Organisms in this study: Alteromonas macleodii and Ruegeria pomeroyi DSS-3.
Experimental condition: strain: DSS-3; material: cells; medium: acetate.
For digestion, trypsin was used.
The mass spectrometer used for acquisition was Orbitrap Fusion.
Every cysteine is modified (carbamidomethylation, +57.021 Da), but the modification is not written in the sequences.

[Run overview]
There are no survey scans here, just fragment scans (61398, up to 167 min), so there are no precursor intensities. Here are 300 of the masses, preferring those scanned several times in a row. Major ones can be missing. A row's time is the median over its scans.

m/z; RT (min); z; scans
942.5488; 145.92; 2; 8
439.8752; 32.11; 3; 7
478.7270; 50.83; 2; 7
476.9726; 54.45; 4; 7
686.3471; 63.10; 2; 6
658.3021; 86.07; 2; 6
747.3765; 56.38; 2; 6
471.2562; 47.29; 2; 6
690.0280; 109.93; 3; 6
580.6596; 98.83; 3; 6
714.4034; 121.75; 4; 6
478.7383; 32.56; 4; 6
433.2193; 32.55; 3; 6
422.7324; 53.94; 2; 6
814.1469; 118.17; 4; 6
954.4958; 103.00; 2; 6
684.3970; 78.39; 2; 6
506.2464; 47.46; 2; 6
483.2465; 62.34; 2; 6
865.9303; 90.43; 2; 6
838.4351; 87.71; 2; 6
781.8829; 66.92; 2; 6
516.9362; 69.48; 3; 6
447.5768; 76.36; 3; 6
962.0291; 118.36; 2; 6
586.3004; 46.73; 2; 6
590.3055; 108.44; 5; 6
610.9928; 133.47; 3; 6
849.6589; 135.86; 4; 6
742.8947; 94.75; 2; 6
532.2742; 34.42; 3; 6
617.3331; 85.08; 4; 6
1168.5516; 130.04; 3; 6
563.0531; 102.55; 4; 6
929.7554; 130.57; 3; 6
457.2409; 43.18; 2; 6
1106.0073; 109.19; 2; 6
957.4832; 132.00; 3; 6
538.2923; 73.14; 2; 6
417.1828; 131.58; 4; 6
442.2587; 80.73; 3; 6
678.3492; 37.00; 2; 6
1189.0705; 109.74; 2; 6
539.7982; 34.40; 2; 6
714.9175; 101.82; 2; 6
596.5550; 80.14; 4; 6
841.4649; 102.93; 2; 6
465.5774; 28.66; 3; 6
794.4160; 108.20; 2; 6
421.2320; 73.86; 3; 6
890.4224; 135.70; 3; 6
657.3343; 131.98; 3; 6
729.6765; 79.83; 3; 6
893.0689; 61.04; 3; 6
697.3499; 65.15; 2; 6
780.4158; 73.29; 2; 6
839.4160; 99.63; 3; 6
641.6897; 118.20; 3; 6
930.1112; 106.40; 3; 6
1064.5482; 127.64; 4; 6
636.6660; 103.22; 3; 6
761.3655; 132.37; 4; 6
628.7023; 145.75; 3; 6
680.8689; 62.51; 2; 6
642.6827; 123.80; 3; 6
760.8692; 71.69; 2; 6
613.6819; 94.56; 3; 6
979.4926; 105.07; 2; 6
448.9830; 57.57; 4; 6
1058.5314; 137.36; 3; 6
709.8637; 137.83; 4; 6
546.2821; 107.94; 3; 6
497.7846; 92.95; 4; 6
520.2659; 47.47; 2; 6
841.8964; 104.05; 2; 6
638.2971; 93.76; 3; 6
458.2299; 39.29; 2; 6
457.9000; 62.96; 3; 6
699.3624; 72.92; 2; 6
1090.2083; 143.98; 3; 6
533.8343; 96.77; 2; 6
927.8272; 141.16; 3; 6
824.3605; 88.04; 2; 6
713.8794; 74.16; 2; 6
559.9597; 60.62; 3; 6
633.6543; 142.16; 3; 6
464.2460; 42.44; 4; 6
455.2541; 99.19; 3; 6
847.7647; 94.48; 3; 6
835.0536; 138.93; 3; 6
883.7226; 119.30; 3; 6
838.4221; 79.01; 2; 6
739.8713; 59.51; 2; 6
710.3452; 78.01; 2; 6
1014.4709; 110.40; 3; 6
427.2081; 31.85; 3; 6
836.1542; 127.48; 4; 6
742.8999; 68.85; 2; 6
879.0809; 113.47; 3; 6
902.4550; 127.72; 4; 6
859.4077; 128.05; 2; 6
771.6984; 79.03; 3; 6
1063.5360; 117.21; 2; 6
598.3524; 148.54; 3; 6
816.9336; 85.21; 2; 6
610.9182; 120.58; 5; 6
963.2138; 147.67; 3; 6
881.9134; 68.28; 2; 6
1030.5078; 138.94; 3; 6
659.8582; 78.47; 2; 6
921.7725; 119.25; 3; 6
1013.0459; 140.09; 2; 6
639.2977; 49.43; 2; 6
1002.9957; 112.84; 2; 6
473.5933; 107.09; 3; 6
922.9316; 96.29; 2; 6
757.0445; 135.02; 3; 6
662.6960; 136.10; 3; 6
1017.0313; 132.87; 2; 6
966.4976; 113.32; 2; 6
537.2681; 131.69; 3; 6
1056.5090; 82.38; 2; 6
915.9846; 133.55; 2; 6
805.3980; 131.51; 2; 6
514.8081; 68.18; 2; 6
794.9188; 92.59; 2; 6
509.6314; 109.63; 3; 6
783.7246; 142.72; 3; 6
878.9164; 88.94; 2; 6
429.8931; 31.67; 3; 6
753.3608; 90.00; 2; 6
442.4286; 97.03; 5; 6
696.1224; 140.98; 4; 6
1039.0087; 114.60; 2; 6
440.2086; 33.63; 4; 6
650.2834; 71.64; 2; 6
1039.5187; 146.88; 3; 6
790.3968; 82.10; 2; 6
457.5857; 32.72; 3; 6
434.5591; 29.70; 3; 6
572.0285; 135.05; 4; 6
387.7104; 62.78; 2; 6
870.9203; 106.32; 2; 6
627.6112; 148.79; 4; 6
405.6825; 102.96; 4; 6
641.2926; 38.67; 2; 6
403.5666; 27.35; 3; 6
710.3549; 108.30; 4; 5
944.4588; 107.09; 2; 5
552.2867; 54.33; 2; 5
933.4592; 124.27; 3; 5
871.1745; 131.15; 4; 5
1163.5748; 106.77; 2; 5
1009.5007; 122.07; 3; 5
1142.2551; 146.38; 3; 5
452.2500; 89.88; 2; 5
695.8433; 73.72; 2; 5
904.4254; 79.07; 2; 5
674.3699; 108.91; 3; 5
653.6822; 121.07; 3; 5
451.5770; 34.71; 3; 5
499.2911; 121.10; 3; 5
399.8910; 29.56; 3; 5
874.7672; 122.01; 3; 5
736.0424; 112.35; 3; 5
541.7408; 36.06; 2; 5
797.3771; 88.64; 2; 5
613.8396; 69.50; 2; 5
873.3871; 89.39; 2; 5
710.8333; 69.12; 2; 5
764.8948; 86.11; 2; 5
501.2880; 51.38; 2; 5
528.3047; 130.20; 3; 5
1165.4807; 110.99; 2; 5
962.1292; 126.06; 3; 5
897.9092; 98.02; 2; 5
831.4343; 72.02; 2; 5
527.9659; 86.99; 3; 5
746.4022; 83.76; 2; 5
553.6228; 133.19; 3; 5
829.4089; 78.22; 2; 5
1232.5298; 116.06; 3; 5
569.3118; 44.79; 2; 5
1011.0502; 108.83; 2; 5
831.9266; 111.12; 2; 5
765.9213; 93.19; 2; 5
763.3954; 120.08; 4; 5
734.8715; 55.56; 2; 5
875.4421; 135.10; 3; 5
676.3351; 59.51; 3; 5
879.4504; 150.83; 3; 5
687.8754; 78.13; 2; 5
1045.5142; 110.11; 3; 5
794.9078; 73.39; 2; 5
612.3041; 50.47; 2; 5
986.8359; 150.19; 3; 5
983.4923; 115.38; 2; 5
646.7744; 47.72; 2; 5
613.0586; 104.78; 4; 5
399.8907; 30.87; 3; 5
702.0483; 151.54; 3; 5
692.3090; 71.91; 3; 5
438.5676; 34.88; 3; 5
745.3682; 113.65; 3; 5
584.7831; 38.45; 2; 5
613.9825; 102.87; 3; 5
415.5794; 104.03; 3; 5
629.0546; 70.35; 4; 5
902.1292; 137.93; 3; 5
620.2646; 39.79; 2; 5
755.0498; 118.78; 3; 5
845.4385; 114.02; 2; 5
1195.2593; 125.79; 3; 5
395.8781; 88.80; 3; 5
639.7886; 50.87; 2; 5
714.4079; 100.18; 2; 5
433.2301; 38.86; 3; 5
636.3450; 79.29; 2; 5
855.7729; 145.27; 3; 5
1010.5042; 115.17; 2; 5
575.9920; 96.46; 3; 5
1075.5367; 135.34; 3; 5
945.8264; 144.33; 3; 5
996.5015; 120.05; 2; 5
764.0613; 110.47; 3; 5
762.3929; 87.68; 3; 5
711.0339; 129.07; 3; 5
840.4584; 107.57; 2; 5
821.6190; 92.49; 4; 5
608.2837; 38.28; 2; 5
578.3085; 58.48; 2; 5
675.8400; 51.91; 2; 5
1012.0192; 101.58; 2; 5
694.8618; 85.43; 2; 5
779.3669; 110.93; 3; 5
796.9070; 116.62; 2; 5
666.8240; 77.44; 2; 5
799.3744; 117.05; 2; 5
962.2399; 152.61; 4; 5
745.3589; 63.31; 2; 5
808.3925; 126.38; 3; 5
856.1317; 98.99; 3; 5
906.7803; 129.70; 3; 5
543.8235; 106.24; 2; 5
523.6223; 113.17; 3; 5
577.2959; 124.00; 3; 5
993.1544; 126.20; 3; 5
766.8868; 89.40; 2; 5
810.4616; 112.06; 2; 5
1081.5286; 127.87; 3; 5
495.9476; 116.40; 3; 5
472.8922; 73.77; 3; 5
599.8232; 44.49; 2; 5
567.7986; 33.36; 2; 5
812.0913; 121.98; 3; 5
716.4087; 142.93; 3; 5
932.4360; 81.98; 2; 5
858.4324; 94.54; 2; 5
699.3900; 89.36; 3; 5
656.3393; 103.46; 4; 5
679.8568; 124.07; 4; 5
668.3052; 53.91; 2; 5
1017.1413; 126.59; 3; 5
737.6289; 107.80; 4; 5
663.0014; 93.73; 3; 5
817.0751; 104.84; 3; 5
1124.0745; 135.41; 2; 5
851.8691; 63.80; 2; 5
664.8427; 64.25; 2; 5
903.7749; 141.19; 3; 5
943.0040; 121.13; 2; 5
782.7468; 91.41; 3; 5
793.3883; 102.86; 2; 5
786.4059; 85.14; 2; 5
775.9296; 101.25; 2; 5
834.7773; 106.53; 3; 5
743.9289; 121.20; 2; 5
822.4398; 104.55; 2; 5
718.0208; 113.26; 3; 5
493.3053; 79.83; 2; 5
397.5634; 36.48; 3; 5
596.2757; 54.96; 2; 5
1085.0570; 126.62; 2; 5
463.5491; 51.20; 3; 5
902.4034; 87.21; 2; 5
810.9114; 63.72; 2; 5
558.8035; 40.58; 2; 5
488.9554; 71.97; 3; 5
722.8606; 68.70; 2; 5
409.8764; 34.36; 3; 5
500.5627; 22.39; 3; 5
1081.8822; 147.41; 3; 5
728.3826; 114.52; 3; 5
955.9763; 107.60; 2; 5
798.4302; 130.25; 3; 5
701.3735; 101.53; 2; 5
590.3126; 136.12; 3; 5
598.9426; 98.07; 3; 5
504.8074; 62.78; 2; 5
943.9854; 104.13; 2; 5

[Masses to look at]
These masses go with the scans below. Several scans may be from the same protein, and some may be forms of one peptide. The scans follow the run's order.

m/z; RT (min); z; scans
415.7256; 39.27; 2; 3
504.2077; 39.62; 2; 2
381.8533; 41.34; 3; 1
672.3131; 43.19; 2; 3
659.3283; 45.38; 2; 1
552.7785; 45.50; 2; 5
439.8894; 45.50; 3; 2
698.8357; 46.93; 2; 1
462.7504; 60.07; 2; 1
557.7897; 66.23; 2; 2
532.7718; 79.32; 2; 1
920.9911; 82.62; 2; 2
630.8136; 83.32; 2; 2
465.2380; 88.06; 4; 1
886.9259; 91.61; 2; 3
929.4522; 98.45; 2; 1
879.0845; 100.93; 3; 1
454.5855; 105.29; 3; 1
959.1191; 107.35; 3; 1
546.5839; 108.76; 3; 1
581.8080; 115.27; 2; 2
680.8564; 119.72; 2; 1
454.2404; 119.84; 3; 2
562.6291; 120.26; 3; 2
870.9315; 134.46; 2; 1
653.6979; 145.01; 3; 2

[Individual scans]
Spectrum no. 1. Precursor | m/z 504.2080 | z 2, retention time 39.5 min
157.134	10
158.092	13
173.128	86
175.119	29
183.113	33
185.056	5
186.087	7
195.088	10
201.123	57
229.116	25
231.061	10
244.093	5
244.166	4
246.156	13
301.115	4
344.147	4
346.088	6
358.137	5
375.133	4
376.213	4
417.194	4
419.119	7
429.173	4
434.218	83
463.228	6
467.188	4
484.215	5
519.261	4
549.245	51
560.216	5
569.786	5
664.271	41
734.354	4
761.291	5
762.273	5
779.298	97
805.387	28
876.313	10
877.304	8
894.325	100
What each peak is: {"y1": 175.119, "y2": 246.156, "y4": 434.218, "y5": 549.245, "y6": 664.271, "y7": 779.298, "y8": 894.325, "b2": 229.116, "b3": 344.147, "y1-NH3": 158.092, "y4-NH3": 417.194, "y7-H2O": 761.291, "y8-H2O": 876.313, "y8-NH3": 877.304, "a2": 201.123, "DD internal": 231.061, "DDD internal": 346.088, "DGMA internal": 375.133}
Putative peptide: LDDDDGMAR - secure
Protein: Rhamnosyl transferase (SPO3503, Q5LMR0)

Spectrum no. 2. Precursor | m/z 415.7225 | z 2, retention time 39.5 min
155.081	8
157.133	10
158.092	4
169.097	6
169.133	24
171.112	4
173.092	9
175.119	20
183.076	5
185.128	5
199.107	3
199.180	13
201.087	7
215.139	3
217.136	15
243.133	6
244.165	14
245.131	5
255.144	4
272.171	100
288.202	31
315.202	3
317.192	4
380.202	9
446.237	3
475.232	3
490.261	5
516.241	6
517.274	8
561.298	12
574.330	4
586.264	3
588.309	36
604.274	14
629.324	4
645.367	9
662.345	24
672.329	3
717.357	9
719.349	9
What each peak is: {"y1": 175.119, "y2": 288.202, "y4": 490.261, "y5": 561.298, "y6": 662.345, "y7^2": 380.202, "b2": 169.097, "y1-NH3": 158.092}
Putative peptide: APTASDLR - secure
Protein: Phosphate-specific transport system accessory protein PhoU (phoU, Q5LS18)
Looks chimeric with: IIECAPK/2 at m/z 415.73, with y2 244.165, y3 315.202, y4 475.232, y5 604.274, y6 717.357

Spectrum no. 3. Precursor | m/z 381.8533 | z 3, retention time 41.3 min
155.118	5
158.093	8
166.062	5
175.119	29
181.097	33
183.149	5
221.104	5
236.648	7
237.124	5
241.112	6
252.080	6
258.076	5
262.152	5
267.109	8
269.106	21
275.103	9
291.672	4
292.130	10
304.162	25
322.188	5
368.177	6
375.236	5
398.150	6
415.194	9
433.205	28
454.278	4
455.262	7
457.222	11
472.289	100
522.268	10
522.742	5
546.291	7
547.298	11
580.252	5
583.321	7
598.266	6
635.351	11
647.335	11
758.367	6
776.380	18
What each peak is: {"y1": 175.119, "y2": 304.162, "y3": 433.205, "y4": 546.291, "y5": 647.335, "y6": 776.380, "y7^2": 457.222, "y8^2": 522.742, "b3": 368.177, "b5": 598.266, "y1-NH3": 158.093, "y3-H2O": 415.194, "y6-H2O": 758.367, "b5-H2O": 580.252, "MHE internal": 398.150}
Putative peptide: VMHETLEER - secure
Protein: Rhamnosyl transferase (SPO3503, Q5LMR0)

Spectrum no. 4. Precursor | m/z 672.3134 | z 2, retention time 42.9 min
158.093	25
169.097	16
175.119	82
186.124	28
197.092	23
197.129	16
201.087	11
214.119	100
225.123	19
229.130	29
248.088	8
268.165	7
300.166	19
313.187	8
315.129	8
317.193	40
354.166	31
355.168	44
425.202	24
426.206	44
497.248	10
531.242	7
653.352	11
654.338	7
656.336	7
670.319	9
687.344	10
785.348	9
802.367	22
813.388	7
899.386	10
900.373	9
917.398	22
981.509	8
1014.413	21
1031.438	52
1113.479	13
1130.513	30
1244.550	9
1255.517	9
What each peak is: {"y2": 248.088, "y5": 531.242, "y6": 687.344, "y7": 802.367, "y8": 917.398, "y9": 1031.438, "y10": 1130.513, "y11": 1244.550, "b2": 214.119, "b3": 313.187, "b7": 813.388, "y6-NH3": 670.319, "y7-NH3": 785.348, "y8-H2O": 899.386, "y8-NH3": 900.373, "y9-NH3": 1014.413, "y10-NH3": 1113.479, "b2-NH3": 197.092, "a2": 186.124, "PV internal": 197.129}
Putative peptide: VNVNDDRPVSDN - secure
Protein: Bmp family protein (SPO2802, Q5LPP6)

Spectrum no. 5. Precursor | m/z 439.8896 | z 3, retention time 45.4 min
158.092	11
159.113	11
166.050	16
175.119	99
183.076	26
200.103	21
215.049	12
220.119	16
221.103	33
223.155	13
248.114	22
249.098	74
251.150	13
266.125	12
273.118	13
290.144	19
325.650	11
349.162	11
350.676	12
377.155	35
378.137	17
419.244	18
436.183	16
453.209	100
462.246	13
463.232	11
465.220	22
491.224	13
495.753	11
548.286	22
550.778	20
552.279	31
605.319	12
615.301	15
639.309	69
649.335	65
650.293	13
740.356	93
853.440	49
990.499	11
What each peak is: {"y1": 175.119, "y2": 290.144, "y3": 453.209, "y4": 552.279, "y5": 639.309, "y6": 740.356, "y7": 853.440, "y8": 990.499, "y8^2": 495.753, "b2": 200.103, "b4": 465.220, "y1-NH3": 158.092, "y2-NH3": 273.118, "y3-NH3": 436.183, "y9-H2O^2": 550.778, "y10-NH3^2": 615.301, "b2-NH3": 183.076, "HI-CO internal": 223.155, "HI internal": 251.150, "QH internal": 266.125}
Putative peptide: AQQHITSVYDR - secure
Protein: Phosphate-specific transport system accessory protein PhoU (phoU, Q5LS18)

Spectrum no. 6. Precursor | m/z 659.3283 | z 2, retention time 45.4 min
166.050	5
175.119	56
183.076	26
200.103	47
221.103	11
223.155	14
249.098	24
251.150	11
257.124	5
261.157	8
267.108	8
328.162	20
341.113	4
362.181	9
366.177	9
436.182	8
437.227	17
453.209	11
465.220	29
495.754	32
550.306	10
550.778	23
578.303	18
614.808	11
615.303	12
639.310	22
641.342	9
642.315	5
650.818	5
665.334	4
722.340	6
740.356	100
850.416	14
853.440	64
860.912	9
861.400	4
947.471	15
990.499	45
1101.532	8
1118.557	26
Same neutral mass as scan 5, in a different charge state and at about the same time. Shared peaks include that scan's b4, y1, y3, y5, y6, y7, y8 and y8^2.
What each peak is: {"y1": 175.119, "y3": 453.209, "y5": 639.310, "y6": 740.356, "y7": 853.440, "y8": 990.499, "y8^2": 495.754, "y9": 1118.557, "b2": 200.103, "b3": 328.162, "b4": 465.220, "b5": 578.303, "y3-NH3": 436.182, "y6-H2O": 722.340, "y9-NH3": 1101.532, "y9-H2O^2": 550.778, "y10-H2O^2": 614.808, "y10-NH3^2": 615.303, "b2-NH3": 183.076, "a4": 437.227, "a5": 550.306, "prec-NH3^2": 650.818, "HI-CO internal": 223.155, "HI internal": 251.150, "QQ internal": 257.124}
Putative peptide: AQQHITSVYDR - secure
Protein: Phosphate-specific transport system accessory protein PhoU (phoU, Q5LS18)

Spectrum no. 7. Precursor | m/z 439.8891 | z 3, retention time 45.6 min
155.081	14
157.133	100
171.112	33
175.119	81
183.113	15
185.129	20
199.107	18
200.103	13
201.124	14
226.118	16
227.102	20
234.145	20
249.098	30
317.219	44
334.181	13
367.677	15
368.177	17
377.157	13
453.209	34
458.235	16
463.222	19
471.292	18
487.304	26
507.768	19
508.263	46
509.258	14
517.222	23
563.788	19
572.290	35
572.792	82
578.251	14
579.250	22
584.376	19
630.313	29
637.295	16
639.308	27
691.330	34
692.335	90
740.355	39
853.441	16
The same precursor as scan 5 and at about the same time. Recurring here: that scan's b2, y1, y3, y5, y6 and y7.
What each peak is: {"y1": 175.119, "y3": 453.209, "y5": 639.308, "y6": 740.355, "y7": 853.441, "b2": 200.103}
Putative peptide: AQQHITSVYDR - secure
Protein: Phosphate-specific transport system accessory protein PhoU (phoU, Q5LS18)

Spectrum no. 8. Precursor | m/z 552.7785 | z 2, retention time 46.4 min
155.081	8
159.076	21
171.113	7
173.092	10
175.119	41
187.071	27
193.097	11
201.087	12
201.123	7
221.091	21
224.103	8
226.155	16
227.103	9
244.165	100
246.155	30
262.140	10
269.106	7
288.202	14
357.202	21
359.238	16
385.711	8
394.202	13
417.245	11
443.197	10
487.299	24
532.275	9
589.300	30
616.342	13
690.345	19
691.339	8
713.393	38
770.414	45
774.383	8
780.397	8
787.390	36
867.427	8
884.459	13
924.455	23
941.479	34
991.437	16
What each peak is: {"y1": 175.119, "y2": 246.155, "y3": 359.238, "y4": 487.299, "y5": 616.342, "y6": 713.393, "y6^2": 357.202, "y7": 770.414, "y7^2": 385.711, "y8": 884.459, "y9": 941.479, "b2": 221.091, "y8-NH3": 867.427, "y9-NH3": 924.455, "a2": 193.097, "GP internal": 155.081, "PE internal": 227.103}
Putative peptide: YGNGPEQIAR - probable
Protein: Elongation factor P (SPO1243, Q5LU16)
Looks chimeric with: GEEPSADEIR/2 at m/z 551.76, with b2 187.071, y2 288.202, y3 417.245, y4 532.275, y6 690.345, y7 787.390

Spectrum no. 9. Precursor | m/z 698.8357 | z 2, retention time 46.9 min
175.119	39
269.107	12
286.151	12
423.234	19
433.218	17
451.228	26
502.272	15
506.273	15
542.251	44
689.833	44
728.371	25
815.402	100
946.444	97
What each peak is: {"y1": 175.119, "y4": 502.272, "y6": 728.371, "y7": 815.402, "y8": 946.444, "y9^2": 542.251, "b4": 451.228, "y2-NH3": 286.151, "b4-H2O": 433.218, "a4": 423.234, "prec-H2O^2": 689.833, "HM internal": 269.107}
Putative peptide: EALHMSPEQAQR - secure
Protein: Acetyltransferase, GNAT family (SPO3628, Q5LMD6)

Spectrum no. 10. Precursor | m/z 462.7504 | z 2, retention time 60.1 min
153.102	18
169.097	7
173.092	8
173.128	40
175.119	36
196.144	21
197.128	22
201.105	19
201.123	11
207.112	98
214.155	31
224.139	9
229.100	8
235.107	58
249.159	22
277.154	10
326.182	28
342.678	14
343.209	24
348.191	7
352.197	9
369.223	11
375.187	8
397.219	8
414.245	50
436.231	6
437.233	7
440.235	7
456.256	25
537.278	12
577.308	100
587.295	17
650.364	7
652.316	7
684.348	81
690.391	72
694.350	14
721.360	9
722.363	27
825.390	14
What each peak is: {"y1": 175.119, "y3": 343.209, "y4": 414.245, "y5": 577.308, "y6": 690.391, "b2": 235.107, "b3": 348.191, "y3-NH3": 326.182, "y4-NH3": 397.219, "a2": 207.112, "AP internal": 169.097, "YL-CO internal": 249.159, "YL internal": 277.154}
Putative peptide: AYLYAPAR - secure
Protein: Rhamnosyl transferase (SPO3503, Q5LMR0)

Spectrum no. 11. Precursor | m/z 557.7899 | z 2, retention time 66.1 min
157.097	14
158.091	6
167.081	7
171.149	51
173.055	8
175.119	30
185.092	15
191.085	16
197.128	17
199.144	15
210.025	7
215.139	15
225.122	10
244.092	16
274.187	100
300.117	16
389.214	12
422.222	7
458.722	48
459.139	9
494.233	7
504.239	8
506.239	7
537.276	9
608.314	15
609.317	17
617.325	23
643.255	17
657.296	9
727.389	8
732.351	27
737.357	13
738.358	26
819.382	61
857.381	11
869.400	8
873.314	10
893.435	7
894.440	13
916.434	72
What each peak is: {"y1": 175.119, "y2": 274.187, "y3": 389.214, "y4": 504.239, "y5": 617.325, "y6": 732.351, "y7": 819.382, "y8": 916.434, "y8^2": 458.722, "b2": 199.144, "y1-NH3": 158.091, "a2": 171.149, "PS-CO internal": 157.097, "PS-H2O internal": 167.081, "PS internal": 185.092, "VP internal": 197.128, "PSD internal": 300.117, "PSDLDD internal": 643.255}
Putative peptide: VVPSDLDDVR - secure
Protein: Acetyltransferase, GNAT family (SPO3628, Q5LMD6)

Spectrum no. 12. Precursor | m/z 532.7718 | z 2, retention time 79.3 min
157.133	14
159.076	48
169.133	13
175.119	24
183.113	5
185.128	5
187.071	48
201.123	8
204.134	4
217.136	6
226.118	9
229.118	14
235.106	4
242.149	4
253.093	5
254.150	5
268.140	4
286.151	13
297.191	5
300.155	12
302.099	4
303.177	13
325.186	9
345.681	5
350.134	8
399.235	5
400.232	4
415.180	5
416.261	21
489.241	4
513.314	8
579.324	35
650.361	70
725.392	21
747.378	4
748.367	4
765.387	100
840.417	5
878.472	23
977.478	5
What each peak is: {"y1": 175.119, "y2": 303.177, "y3": 416.261, "y4": 579.324, "y5": 650.361, "y6": 765.387, "y7": 878.472, "b2": 187.071, "b3": 300.155, "b4": 415.180, "y2-NH3": 286.151, "y3-NH3": 399.235, "y6-H2O": 747.378, "y6-NH3": 748.367, "a2": 159.076, "LD-CO internal": 201.123, "LD internal": 229.118, "AY internal": 235.106, "IQ internal": 242.149, "DAY internal": 350.134}
Putative peptide: DALDAYIQR - secure
Protein: Phosphate-specific transport system accessory protein PhoU (phoU, Q5LS18)
Looks chimeric with: ALPGAVIHDPDLAGPR/3 at m/z 533.63, with b2 185.128, y4 400.232, y5 513.314, y7 725.392, y8 840.417, y9 977.478

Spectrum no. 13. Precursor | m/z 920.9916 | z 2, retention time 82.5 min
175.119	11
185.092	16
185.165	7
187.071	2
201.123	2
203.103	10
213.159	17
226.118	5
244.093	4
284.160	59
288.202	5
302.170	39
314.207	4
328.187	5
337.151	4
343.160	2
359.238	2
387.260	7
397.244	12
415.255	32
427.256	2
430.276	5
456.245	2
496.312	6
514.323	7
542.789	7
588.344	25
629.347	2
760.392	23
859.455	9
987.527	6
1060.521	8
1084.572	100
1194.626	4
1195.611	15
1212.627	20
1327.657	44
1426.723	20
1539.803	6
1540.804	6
What each peak is: {"y1": 175.119, "y2": 288.202, "y3": 359.238, "y4": 430.276, "y6": 588.344, "y8": 760.392, "y9": 859.455, "y10": 987.527, "y11": 1084.572, "y11^2": 542.789, "y12": 1212.627, "y13": 1327.657, "y14": 1426.723, "y15": 1539.803, "b2": 203.103, "b3": 302.170, "b4": 415.255, "b5": 514.323, "b6": 629.347, "y12-H2O": 1194.626, "y12-NH3": 1195.611, "b2-H2O": 185.092, "b3-H2O": 284.160, "b4-H2O": 397.244, "b5-H2O": 496.312, "a4": 387.260, "VL-CO internal": 185.165, "TV internal": 201.123, "VL internal": 213.159, "QP internal": 226.118, "DQ internal": 244.093, "TVL internal": 314.207, "LVD internal": 328.187, "VDQ internal": 343.160, "VLVD internal": 427.256, "LVDQ internal": 456.245, "y15+i": 1540.804}
Putative peptide: TTVLVDQPQVGDSAAALR - secure
Protein: Phosphate-specific transport system accessory protein PhoU (phoU, Q5LS18)

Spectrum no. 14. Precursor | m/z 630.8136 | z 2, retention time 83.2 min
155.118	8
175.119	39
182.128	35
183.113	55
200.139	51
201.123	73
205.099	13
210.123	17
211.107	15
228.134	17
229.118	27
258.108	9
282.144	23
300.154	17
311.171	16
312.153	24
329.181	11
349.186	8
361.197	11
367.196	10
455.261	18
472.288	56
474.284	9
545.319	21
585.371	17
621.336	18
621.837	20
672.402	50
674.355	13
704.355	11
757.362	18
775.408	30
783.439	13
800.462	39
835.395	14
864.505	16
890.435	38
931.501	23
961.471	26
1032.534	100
What each peak is: {"y1": 175.119, "y2": 361.197, "y3": 474.284, "y4": 545.319, "y5": 674.355, "y6": 775.408, "y7": 890.435, "y8": 961.471, "b2": 229.118, "b3": 300.154, "b2-H2O": 211.107, "b3-H2O": 282.144, "a2": 201.123, "AAD internal": 258.108}
Putative peptide: EVAADTEALWR - secure
Protein: Rhamnosyl transferase (SPO3503, Q5LMR0)
Looks chimeric with: QVTMQSLPSIR/2 at m/z 630.34, with b2 228.134, b3 329.181, y4 472.288, y5 585.371, y6 672.402, y7 800.462, y8 931.501

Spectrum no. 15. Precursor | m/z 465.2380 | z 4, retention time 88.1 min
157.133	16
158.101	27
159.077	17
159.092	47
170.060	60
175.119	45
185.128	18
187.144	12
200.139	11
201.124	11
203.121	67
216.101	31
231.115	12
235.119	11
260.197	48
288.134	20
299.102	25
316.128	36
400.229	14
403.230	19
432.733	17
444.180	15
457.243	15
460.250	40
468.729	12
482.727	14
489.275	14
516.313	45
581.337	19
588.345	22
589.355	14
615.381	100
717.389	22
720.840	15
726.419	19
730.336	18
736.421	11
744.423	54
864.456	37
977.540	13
What each peak is: {"y2": 260.197, "y5": 589.355, "y6": 736.421, "b2": 159.077}
Putative peptide: SATLDRDEPHFTLDLK - favoured
Protein: Acetyltransferase, GNAT family (SPO3628, Q5LMD6), if the peptide is right
Looks chimeric with: MVALIFEKPSTR/3 at m/z 464.60, with y1 175.119, b2 231.115, y4 460.250, y5 588.345, y6 717.389, y7 864.456, y8 977.540

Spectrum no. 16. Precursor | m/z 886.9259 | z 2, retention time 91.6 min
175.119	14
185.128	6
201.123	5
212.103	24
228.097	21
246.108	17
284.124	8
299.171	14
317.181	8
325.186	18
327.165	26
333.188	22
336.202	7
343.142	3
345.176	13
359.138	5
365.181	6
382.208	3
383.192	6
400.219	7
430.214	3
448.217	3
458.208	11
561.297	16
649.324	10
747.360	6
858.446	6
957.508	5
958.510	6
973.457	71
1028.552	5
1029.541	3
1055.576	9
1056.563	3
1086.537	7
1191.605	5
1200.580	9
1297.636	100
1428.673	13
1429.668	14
What each peak is: {"y1": 175.119, "y3": 333.188, "y4": 448.217, "y5": 561.297, "y7": 747.360, "y9": 973.457, "y10": 1086.537, "y11": 1200.580, "y12": 1297.636, "y12^2": 649.324, "y13": 1428.673, "b3": 246.108, "b4": 345.176, "b3-H2O": 228.097, "b4-H2O": 327.165, "b5-H2O": 458.208, "a4": 317.181, "TV internal": 201.123, "PN internal": 212.103, "PNL internal": 325.186, "MPN internal": 343.142, "y13+i": 1429.668}
Putative peptide: SGTVMPNLPEADLDSAR - secure
Protein: Acetyltransferase, GNAT family (SPO3628, Q5LMD6)

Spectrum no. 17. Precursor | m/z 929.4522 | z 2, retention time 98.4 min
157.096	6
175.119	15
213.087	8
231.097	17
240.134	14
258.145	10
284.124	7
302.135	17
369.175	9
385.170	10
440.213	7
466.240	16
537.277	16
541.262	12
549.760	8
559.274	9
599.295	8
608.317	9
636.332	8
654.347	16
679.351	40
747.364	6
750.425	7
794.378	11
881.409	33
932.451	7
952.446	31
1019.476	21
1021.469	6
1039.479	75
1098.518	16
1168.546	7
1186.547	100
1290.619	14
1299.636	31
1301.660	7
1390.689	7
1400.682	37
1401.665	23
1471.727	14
What each peak is: {"y1": 175.119, "y4": 466.240, "y5": 537.277, "y6": 608.317, "y7": 679.351, "y8": 794.378, "y9": 881.409, "y10": 952.446, "y11": 1039.479, "y12": 1186.547, "y13": 1299.636, "y14": 1400.682, "y15": 1471.727, "b2": 157.096, "b3": 258.145, "b6": 559.274, "y11-H2O": 1021.469, "y12-H2O": 1168.546, "b3-H2O": 240.134, "b4-H2O": 369.175, "b5-H2O": 440.213, "b6-H2O": 541.262, "b7-H2O": 654.347, "TE-H2O internal": 213.087, "TE internal": 231.097, "TEA-H2O internal": 284.124, "TEA internal": 302.135}
Putative peptide: GVTEATLFSASDAAAGAYR - secure
Protein: Acetyltransferase, GNAT family (SPO3628, Q5LMD6)
Looks chimeric with: AASRPVNDSAEVAQVGTISANGESEIGR/3 at m/z 929.13, with y7 747.364, y10 1019.476, b11 1098.518, y13 1290.619

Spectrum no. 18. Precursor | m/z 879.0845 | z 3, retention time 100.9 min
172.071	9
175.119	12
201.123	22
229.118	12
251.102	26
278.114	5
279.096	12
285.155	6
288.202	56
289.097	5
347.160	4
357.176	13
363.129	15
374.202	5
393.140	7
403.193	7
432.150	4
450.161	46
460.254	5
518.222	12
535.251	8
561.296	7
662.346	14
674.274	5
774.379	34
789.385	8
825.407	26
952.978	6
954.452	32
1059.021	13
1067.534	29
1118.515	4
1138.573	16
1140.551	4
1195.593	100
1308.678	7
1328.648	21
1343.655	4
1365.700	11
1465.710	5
What each peak is: {"y1": 175.119, "y2": 288.202, "y6": 774.379, "y10": 1118.515, "y12": 1328.648, "y13": 1465.710, "y18^2": 952.978, "y20^2": 1059.021, "b2": 229.118, "b3": 357.176, "a2": 201.123}
Putative peptide: DLQCPDGPATLHPLGTADPEEMIR picked at isotope +2 - probable
Protein: Acetyltransferase, GNAT family (SPO3628, Q5LMD6)

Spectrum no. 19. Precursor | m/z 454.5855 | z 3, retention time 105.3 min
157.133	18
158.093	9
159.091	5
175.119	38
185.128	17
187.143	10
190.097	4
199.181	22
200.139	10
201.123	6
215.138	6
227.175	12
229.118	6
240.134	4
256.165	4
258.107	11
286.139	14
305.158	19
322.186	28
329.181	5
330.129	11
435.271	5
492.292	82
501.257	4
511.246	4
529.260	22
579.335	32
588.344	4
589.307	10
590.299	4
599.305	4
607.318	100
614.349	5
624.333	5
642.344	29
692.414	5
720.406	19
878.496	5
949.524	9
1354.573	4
What each peak is: {"y1": 175.119, "y2": 322.186, "y3": 435.271, "y4": 492.292, "y5": 607.318, "y6": 720.406, "b2": 200.139, "b3": 329.181, "b5": 529.260, "b6": 642.344, "y1-NH3": 158.093, "y2-NH3": 305.158, "y5-H2O": 589.307, "b5-H2O": 511.246, "b6-H2O": 624.333, "a6": 614.349, "IL-CO internal": 199.181, "LD-CO internal": 201.123, "IL internal": 227.175, "LD internal": 229.118, "LDG internal": 286.139, "EAE internal": 330.129}
Putative peptide: AKEAEILDGLFR - secure
Protein: Bmp family protein (SPO2802, Q5LPP6)

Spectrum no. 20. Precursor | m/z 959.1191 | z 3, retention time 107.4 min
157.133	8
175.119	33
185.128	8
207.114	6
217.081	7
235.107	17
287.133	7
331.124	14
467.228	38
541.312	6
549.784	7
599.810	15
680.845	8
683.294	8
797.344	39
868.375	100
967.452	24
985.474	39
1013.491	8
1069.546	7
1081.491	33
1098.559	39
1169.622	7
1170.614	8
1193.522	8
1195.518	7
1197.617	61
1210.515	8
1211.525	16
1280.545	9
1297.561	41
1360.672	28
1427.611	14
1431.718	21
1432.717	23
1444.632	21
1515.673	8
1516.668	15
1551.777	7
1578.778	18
What each peak is: {"y1": 175.119, "y3": 467.228, "y5": 683.294, "y6": 797.344, "y7": 868.375, "y8": 967.452, "y9": 1081.491, "y10": 1210.515, "y11": 1297.561, "y12": 1444.632, "y13": 1515.673, "b2": 185.128, "b10": 985.474, "b11": 1098.559, "b11^2": 549.784, "b12": 1197.617, "b13": 1360.672, "b13^2": 680.845, "b14": 1431.718, "b15": 1578.778, "y2-NH3": 287.133, "y10-NH3": 1193.522, "y11-NH3": 1280.545, "y12-NH3": 1427.611, "a2": 157.133, "a12": 1169.622, "YA-CO internal": 207.114, "SE internal": 217.081, "YA internal": 235.107, "SEN internal": 331.124, "b14+i": 1432.717, "y13+i": 1516.668}
Putative peptide: ALNTAADRGDIVYAFSENVANTDYER - secure
Protein: Bmp family protein (SPO2802, Q5LPP6)

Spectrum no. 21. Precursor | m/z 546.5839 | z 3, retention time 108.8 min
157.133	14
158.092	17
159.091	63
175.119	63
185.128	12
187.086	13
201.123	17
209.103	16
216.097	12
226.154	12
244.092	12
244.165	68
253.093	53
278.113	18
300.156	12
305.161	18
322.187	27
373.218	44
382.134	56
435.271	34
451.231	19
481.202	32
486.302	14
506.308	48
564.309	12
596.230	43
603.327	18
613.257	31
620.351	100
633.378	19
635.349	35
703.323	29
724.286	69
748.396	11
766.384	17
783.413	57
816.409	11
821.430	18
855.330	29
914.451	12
What each peak is: {"y1": 175.119, "y2": 322.187, "y3": 435.271, "y4": 506.308, "y5": 620.351, "y6": 783.413, "y7": 914.451, "b2": 253.093, "b3": 382.134, "b4": 481.202, "b5": 596.230, "b6": 724.286, "b7": 855.330, "y1-NH3": 158.092, "y2-NH3": 305.161, "y5-NH3": 603.327, "y6-NH3": 766.384, "AL-CO internal": 157.133, "AL internal": 185.128, "DQ-CO internal": 216.097, "DQ internal": 244.092, "YN internal": 278.113}
Putative peptide: DHEVDQMYNALFR - secure
Protein: Phosphate-specific transport system accessory protein PhoU (phoU, Q5LS18)
Looks chimeric with: HAELLAWITNEDPK/3 at m/z 546.28, with b2 209.103, y2 244.165, b4 451.231, b5 564.309, b6 635.349, y6 703.323, y7 816.409, b7 821.430

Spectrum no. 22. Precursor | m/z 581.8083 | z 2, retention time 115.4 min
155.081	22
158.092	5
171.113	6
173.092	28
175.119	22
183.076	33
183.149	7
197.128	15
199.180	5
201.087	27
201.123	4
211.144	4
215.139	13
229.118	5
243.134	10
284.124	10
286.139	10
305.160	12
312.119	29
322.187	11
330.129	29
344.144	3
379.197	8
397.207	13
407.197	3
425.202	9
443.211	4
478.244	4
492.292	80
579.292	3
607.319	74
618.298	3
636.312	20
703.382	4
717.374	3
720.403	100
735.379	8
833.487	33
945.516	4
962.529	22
Against scan 19, the neutral mass is about 199.13 Da lighter. Shared peaks include that scan's y1, y2, y4, y5 and y6. Shifted by that mass: scan 19's b5 to 330.129 (b3 here), b6 to 443.211 (b4 here).
What each peak is: {"y1": 175.119, "y2": 322.187, "y4": 492.292, "y5": 607.319, "y6": 720.403, "y7": 833.487, "y8": 962.529, "b2": 201.087, "b3": 330.129, "b4": 443.211, "y1-NH3": 158.092, "y2-NH3": 305.160, "y6-NH3": 703.382, "b2-H2O": 183.076, "b3-H2O": 312.119, "b4-H2O": 425.202, "a2": 173.092, "LD-CO internal": 201.123, "EI-CO internal": 215.139, "LD internal": 229.118, "EI internal": 243.134}
Putative peptide: EAEILDGLFR - secure
Protein: Bmp family protein (SPO2802, Q5LPP6)
Looks chimeric with: AVDDLDLGPLVGTAMTR/3 at m/z 581.97, with b2 171.113, b3 286.139, y4 478.244, y5 579.292, y6 636.312, y7 735.379, y9 945.516

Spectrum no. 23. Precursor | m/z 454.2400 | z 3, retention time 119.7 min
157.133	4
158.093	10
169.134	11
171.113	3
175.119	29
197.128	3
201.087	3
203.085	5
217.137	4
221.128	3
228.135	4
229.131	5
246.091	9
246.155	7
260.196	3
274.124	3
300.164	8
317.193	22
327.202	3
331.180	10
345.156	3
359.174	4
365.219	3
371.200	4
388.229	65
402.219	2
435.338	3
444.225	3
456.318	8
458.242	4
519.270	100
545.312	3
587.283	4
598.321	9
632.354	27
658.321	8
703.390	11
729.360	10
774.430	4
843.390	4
What each peak is: {"y1": 175.119, "y2": 246.155, "y3": 317.193, "y4": 388.229, "y5": 519.270, "y6": 632.354, "y7": 703.390, "y8": 774.430, "b3": 246.091, "b4": 359.174, "b5": 458.242, "b6": 587.283, "b7": 658.321, "b8": 729.360, "y1-NH3": 158.093, "y2-NH3": 229.131, "y3-NH3": 300.164, "y4-NH3": 371.200, "a4": 331.180, "GL internal": 171.113, "EA internal": 201.087, "MA internal": 203.085, "GGL internal": 228.135, "MAA internal": 274.124, "GGLV internal": 327.202, "MAAA internal": 345.156}
Putative peptide: MGGLVEAAIMAAAR - secure
Protein: Phosphate-specific transport system accessory protein PhoU (phoU, Q5LS18)

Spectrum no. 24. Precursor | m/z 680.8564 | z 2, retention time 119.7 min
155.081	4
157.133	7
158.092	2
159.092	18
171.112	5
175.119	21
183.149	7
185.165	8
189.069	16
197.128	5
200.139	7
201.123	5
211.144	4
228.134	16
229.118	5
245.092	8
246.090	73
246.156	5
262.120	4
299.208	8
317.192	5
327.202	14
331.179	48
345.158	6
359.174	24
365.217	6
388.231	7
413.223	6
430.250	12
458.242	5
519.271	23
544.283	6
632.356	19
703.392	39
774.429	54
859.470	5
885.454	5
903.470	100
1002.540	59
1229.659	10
Same neutral mass as scan 23, at another charge and at about the same time. Recurring here: that scan's y1, y2, y3, y4, y5, y6, y7 and y8.
What each peak is: {"y1": 175.119, "y2": 246.156, "y3": 317.192, "y4": 388.231, "y5": 519.271, "y6": 632.356, "y7": 703.392, "y8": 774.429, "y9": 903.470, "y10": 1002.540, "y13": 1229.659, "b2": 189.069, "b3": 246.090, "b4": 359.174, "b5": 458.242, "y1-NH3": 158.092, "y9-H2O": 885.454, "a4": 331.179, "a5": 430.250, "GL internal": 171.112, "VE-CO internal": 201.123, "GGL internal": 228.134, "VE internal": 229.118, "GGLV internal": 327.202, "MAAA internal": 345.158}
Putative peptide: MGGLVEAAIMAAAR - secure
Protein: Phosphate-specific transport system accessory protein PhoU (phoU, Q5LS18)

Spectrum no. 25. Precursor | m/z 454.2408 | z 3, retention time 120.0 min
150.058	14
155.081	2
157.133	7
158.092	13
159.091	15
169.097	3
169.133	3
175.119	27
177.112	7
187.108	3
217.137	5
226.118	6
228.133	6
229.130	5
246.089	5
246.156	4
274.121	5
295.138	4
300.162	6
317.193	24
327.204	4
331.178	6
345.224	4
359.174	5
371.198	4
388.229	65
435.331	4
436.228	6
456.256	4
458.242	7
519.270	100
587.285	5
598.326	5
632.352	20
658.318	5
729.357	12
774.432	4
The same neutral mass as scan 24, at another charge and at about the same time. The peaks in common include scan 24's b5, y1, y2, y3, y4, y5, y6 and y8.
What each peak is: {"y1": 175.119, "y2": 246.156, "y3": 317.193, "y4": 388.229, "y5": 519.270, "y6": 632.352, "y8": 774.432, "b3": 246.089, "b4": 359.174, "b5": 458.242, "b6": 587.285, "b7": 658.318, "b8": 729.357, "y1-NH3": 158.092, "y2-NH3": 229.130, "a4": 331.178, "GGL internal": 228.133, "MAA internal": 274.121, "GGLV internal": 327.204}
Putative peptide: MGGLVEAAIMAAAR - secure
Protein: Phosphate-specific transport system accessory protein PhoU (phoU, Q5LS18)

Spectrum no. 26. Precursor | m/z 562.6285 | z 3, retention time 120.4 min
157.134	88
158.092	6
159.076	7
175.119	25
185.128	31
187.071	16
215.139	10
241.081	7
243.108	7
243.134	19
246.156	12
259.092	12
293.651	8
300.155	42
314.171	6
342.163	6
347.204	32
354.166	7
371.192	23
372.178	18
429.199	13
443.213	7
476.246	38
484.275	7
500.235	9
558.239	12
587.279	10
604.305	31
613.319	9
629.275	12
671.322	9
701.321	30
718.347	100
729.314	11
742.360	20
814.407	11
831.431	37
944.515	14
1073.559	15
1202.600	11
What each peak is: {"y1": 175.119, "y2": 246.156, "y3": 347.204, "y4": 476.246, "y5": 604.305, "y6": 718.347, "y7": 831.431, "y8": 944.515, "y9": 1073.559, "y10": 1202.600, "b2": 185.128, "b3": 300.155, "b4": 371.192, "b5": 484.275, "b6": 613.319, "b7": 742.360, "y1-NH3": 158.092, "y5-NH3": 587.279, "y5-H2O^2": 293.651, "y6-NH3": 701.321, "y7-NH3": 814.407, "a2": 157.134, "DA-CO internal": 159.076, "DA internal": 187.071, "LE-CO internal": 215.139, "EE-H2O internal": 241.081, "NQ internal": 243.108, "LE internal": 243.134, "EE internal": 259.092, "ALE internal": 314.171, "LEE-H2O internal": 354.166, "LEE internal": 372.178, "DALE internal": 429.199, "ALEE internal": 443.213}
Putative peptide: AIDALEELINQETAR - secure
Protein: Phosphate-specific transport system accessory protein PhoU (phoU, Q5LS18)

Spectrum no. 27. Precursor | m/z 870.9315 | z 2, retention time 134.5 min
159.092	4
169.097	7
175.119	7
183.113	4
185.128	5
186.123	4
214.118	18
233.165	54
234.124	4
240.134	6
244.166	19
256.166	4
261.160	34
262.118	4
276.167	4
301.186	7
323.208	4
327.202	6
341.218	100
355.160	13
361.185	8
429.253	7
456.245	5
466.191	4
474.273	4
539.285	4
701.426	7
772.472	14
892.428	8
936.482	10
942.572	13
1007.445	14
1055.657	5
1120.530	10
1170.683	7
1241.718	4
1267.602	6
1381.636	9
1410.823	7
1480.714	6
What each peak is: {"y2": 244.166, "y3": 341.218, "y4": 456.245, "y7": 892.428, "y8": 1007.445, "y9": 1120.530, "y10": 1267.602, "y11": 1381.636, "y12": 1480.714, "b2": 261.160, "b4": 474.273, "b8": 936.482, "y3-H2O": 323.208, "a2": 233.165, "VN-CO internal": 186.123, "VN internal": 214.118, "NF-CO internal": 234.124, "NF internal": 262.118, "IVN internal": 327.202, "VNF internal": 361.185, "imm. W": 159.092}
Putative peptide: FIVNFIDSWYDPPK - secure
Protein: Bmp family protein (SPO2802, Q5LPP6)
Looks chimeric with: ISEPAADLAVAAALLSAR/2 at m/z 869.98, with y1 175.119, y7 701.426, y8 772.472, y10 942.572, y11 1055.657, y12 1170.683, y13 1241.718

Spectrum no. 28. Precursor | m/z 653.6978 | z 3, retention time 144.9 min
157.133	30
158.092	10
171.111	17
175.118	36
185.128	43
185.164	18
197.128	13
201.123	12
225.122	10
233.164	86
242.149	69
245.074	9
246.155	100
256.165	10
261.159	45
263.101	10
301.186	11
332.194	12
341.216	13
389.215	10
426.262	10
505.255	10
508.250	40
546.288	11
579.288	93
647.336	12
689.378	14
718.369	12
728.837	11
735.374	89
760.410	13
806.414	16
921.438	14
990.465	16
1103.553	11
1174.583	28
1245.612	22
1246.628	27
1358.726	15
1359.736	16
What each peak is: {"y4": 505.255, "y6": 689.378, "y7": 760.410, "y9": 990.465, "y10": 1103.553, "y11": 1174.583, "y12": 1245.612, "y13": 1358.726, "b2": 261.159, "b3": 332.194, "y11-NH3^2": 579.288, "a2": 233.164, "AAV internal": 242.149, "LAA internal": 256.165, "AAVV internal": 341.216, "FAAV internal": 389.215, "y13+i": 1359.736}
Putative peptide: LFAAVVLAALDDAIADDKK - secure
Protein: Elongation factor P (SPO1243, Q5LU16)

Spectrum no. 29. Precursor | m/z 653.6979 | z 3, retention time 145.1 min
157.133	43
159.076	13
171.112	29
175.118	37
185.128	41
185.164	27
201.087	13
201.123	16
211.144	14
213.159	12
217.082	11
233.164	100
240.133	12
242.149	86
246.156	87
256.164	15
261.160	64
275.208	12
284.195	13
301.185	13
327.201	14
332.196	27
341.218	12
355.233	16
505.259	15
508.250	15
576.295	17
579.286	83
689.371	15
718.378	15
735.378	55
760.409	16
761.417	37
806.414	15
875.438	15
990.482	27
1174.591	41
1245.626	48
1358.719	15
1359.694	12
The same precursor as scan 28 and at about the same time. Recurring here: scan 28's b3, y4, y6, y7, y9, y11, y12 and y13.
What each peak is: {"y2": 275.208, "y4": 505.259, "y5": 576.295, "y6": 689.371, "y7": 760.409, "y8": 875.438, "y9": 990.482, "y11": 1174.591, "y12": 1245.626, "y13": 1358.719, "b2": 261.160, "b3": 332.196, "y11-NH3^2": 579.286, "a2": 233.164, "LA-CO internal": 157.133, "AV internal": 171.112, "LA internal": 185.128, "VL-CO internal": 185.164, "VL internal": 213.159, "AAV internal": 242.149, "LAA internal": 256.164, "VLA internal": 284.195, "AAVV internal": 341.218, "VLAA internal": 355.233}
Putative peptide: LFAAVVLAALDDAIADDKK - secure
Protein: Elongation factor P (SPO1243, Q5LU16)

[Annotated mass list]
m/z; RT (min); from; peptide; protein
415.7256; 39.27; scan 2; APTASDLR; phoU
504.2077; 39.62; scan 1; LDDDDGMAR; Rhamnosyl transferase (Q5LMR0)
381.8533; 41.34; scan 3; VMHETLEER; Rhamnosyl transferase (Q5LMR0)
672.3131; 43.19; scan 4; VNVNDDRPVSDN; Bmp family protein (Q5LPP6)
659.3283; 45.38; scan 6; AQQHITSVYDR; phoU
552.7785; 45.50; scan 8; YGNGPEQIAR; Elongation factor P (Q5LU16)
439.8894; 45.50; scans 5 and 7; AQQHITSVYDR; phoU
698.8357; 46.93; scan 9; EALHMSPEQAQR; Acetyltransferase, GNAT family (Q5LMD6)
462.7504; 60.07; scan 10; AYLYAPAR; Rhamnosyl transferase (Q5LMR0)
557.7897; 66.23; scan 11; VVPSDLDDVR; Acetyltransferase, GNAT family (Q5LMD6)
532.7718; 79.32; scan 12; DALDAYIQR; phoU
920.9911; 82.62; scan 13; TTVLVDQPQVGDSAAALR; phoU
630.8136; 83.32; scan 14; EVAADTEALWR; Rhamnosyl transferase (Q5LMR0)
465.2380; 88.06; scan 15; SATLDRDEPHFTLDLK (uncertain); Acetyltransferase, GNAT family (Q5LMD6), if the peptide is right
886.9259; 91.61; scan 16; SGTVMPNLPEADLDSAR; Acetyltransferase, GNAT family (Q5LMD6)
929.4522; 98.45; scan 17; GVTEATLFSASDAAAGAYR; Acetyltransferase, GNAT family (Q5LMD6)
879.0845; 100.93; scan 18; DLQCPDGPATLHPLGTADPEEMIR picked at isotope +2; Acetyltransferase, GNAT family (Q5LMD6)
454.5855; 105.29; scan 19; AKEAEILDGLFR; Bmp family protein (Q5LPP6)
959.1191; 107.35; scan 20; ALNTAADRGDIVYAFSENVANTDYER; Bmp family protein (Q5LPP6)
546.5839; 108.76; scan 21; DHEVDQMYNALFR; phoU
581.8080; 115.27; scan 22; EAEILDGLFR; Bmp family protein (Q5LPP6)
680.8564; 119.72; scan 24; MGGLVEAAIMAAAR; phoU
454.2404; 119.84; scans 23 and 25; MGGLVEAAIMAAAR; phoU
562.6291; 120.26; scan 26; AIDALEELINQETAR; phoU
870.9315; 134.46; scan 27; FIVNFIDSWYDPPK; Bmp family protein (Q5LPP6)
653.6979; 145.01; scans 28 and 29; LFAAVVLAALDDAIADDKK; Elongation factor P (Q5LU16)

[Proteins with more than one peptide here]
- Scans 1, 3, 10 and 14: 4 peptides of Rhamnosyl transferase (SPO3503, Q5LMR0). These scans cover residues 19-27, 29-36, 122-130 and 138-148 of its 271 residues.
- Scans 2, 5, 6, 7, 12, 13, 21, 23, 24, 25 and 26: 7 peptides of Phosphate-specific transport system accessory protein PhoU (phoU, Q5LS18). These scans cover residues 2-12, 24-37, 56-70, 76-83, 109-126, 138-146 and 158-170 of its 233 residues.
- Scans 4, 19, 20, 22 and 27: 5 peptides of Bmp family protein (SPO2802, Q5LPP6). These scans cover residues 75-100, 207-220 and 328-351 of its 351 residues.
- Scans 8, 28 and 29: 2 peptides of Elongation factor P (SPO1243, Q5LU16). These scans cover residues 95-123 of its 179 residues.
- Scans 9, 11, 16, 17 and 18: 5 peptides of Acetyltransferase, GNAT family (SPO3628, Q5LMD6). These scans cover residues 6-15, 65-81, 128-151, 159-170 and 240-258 of its 281 residues. Scan 15 may belong here too.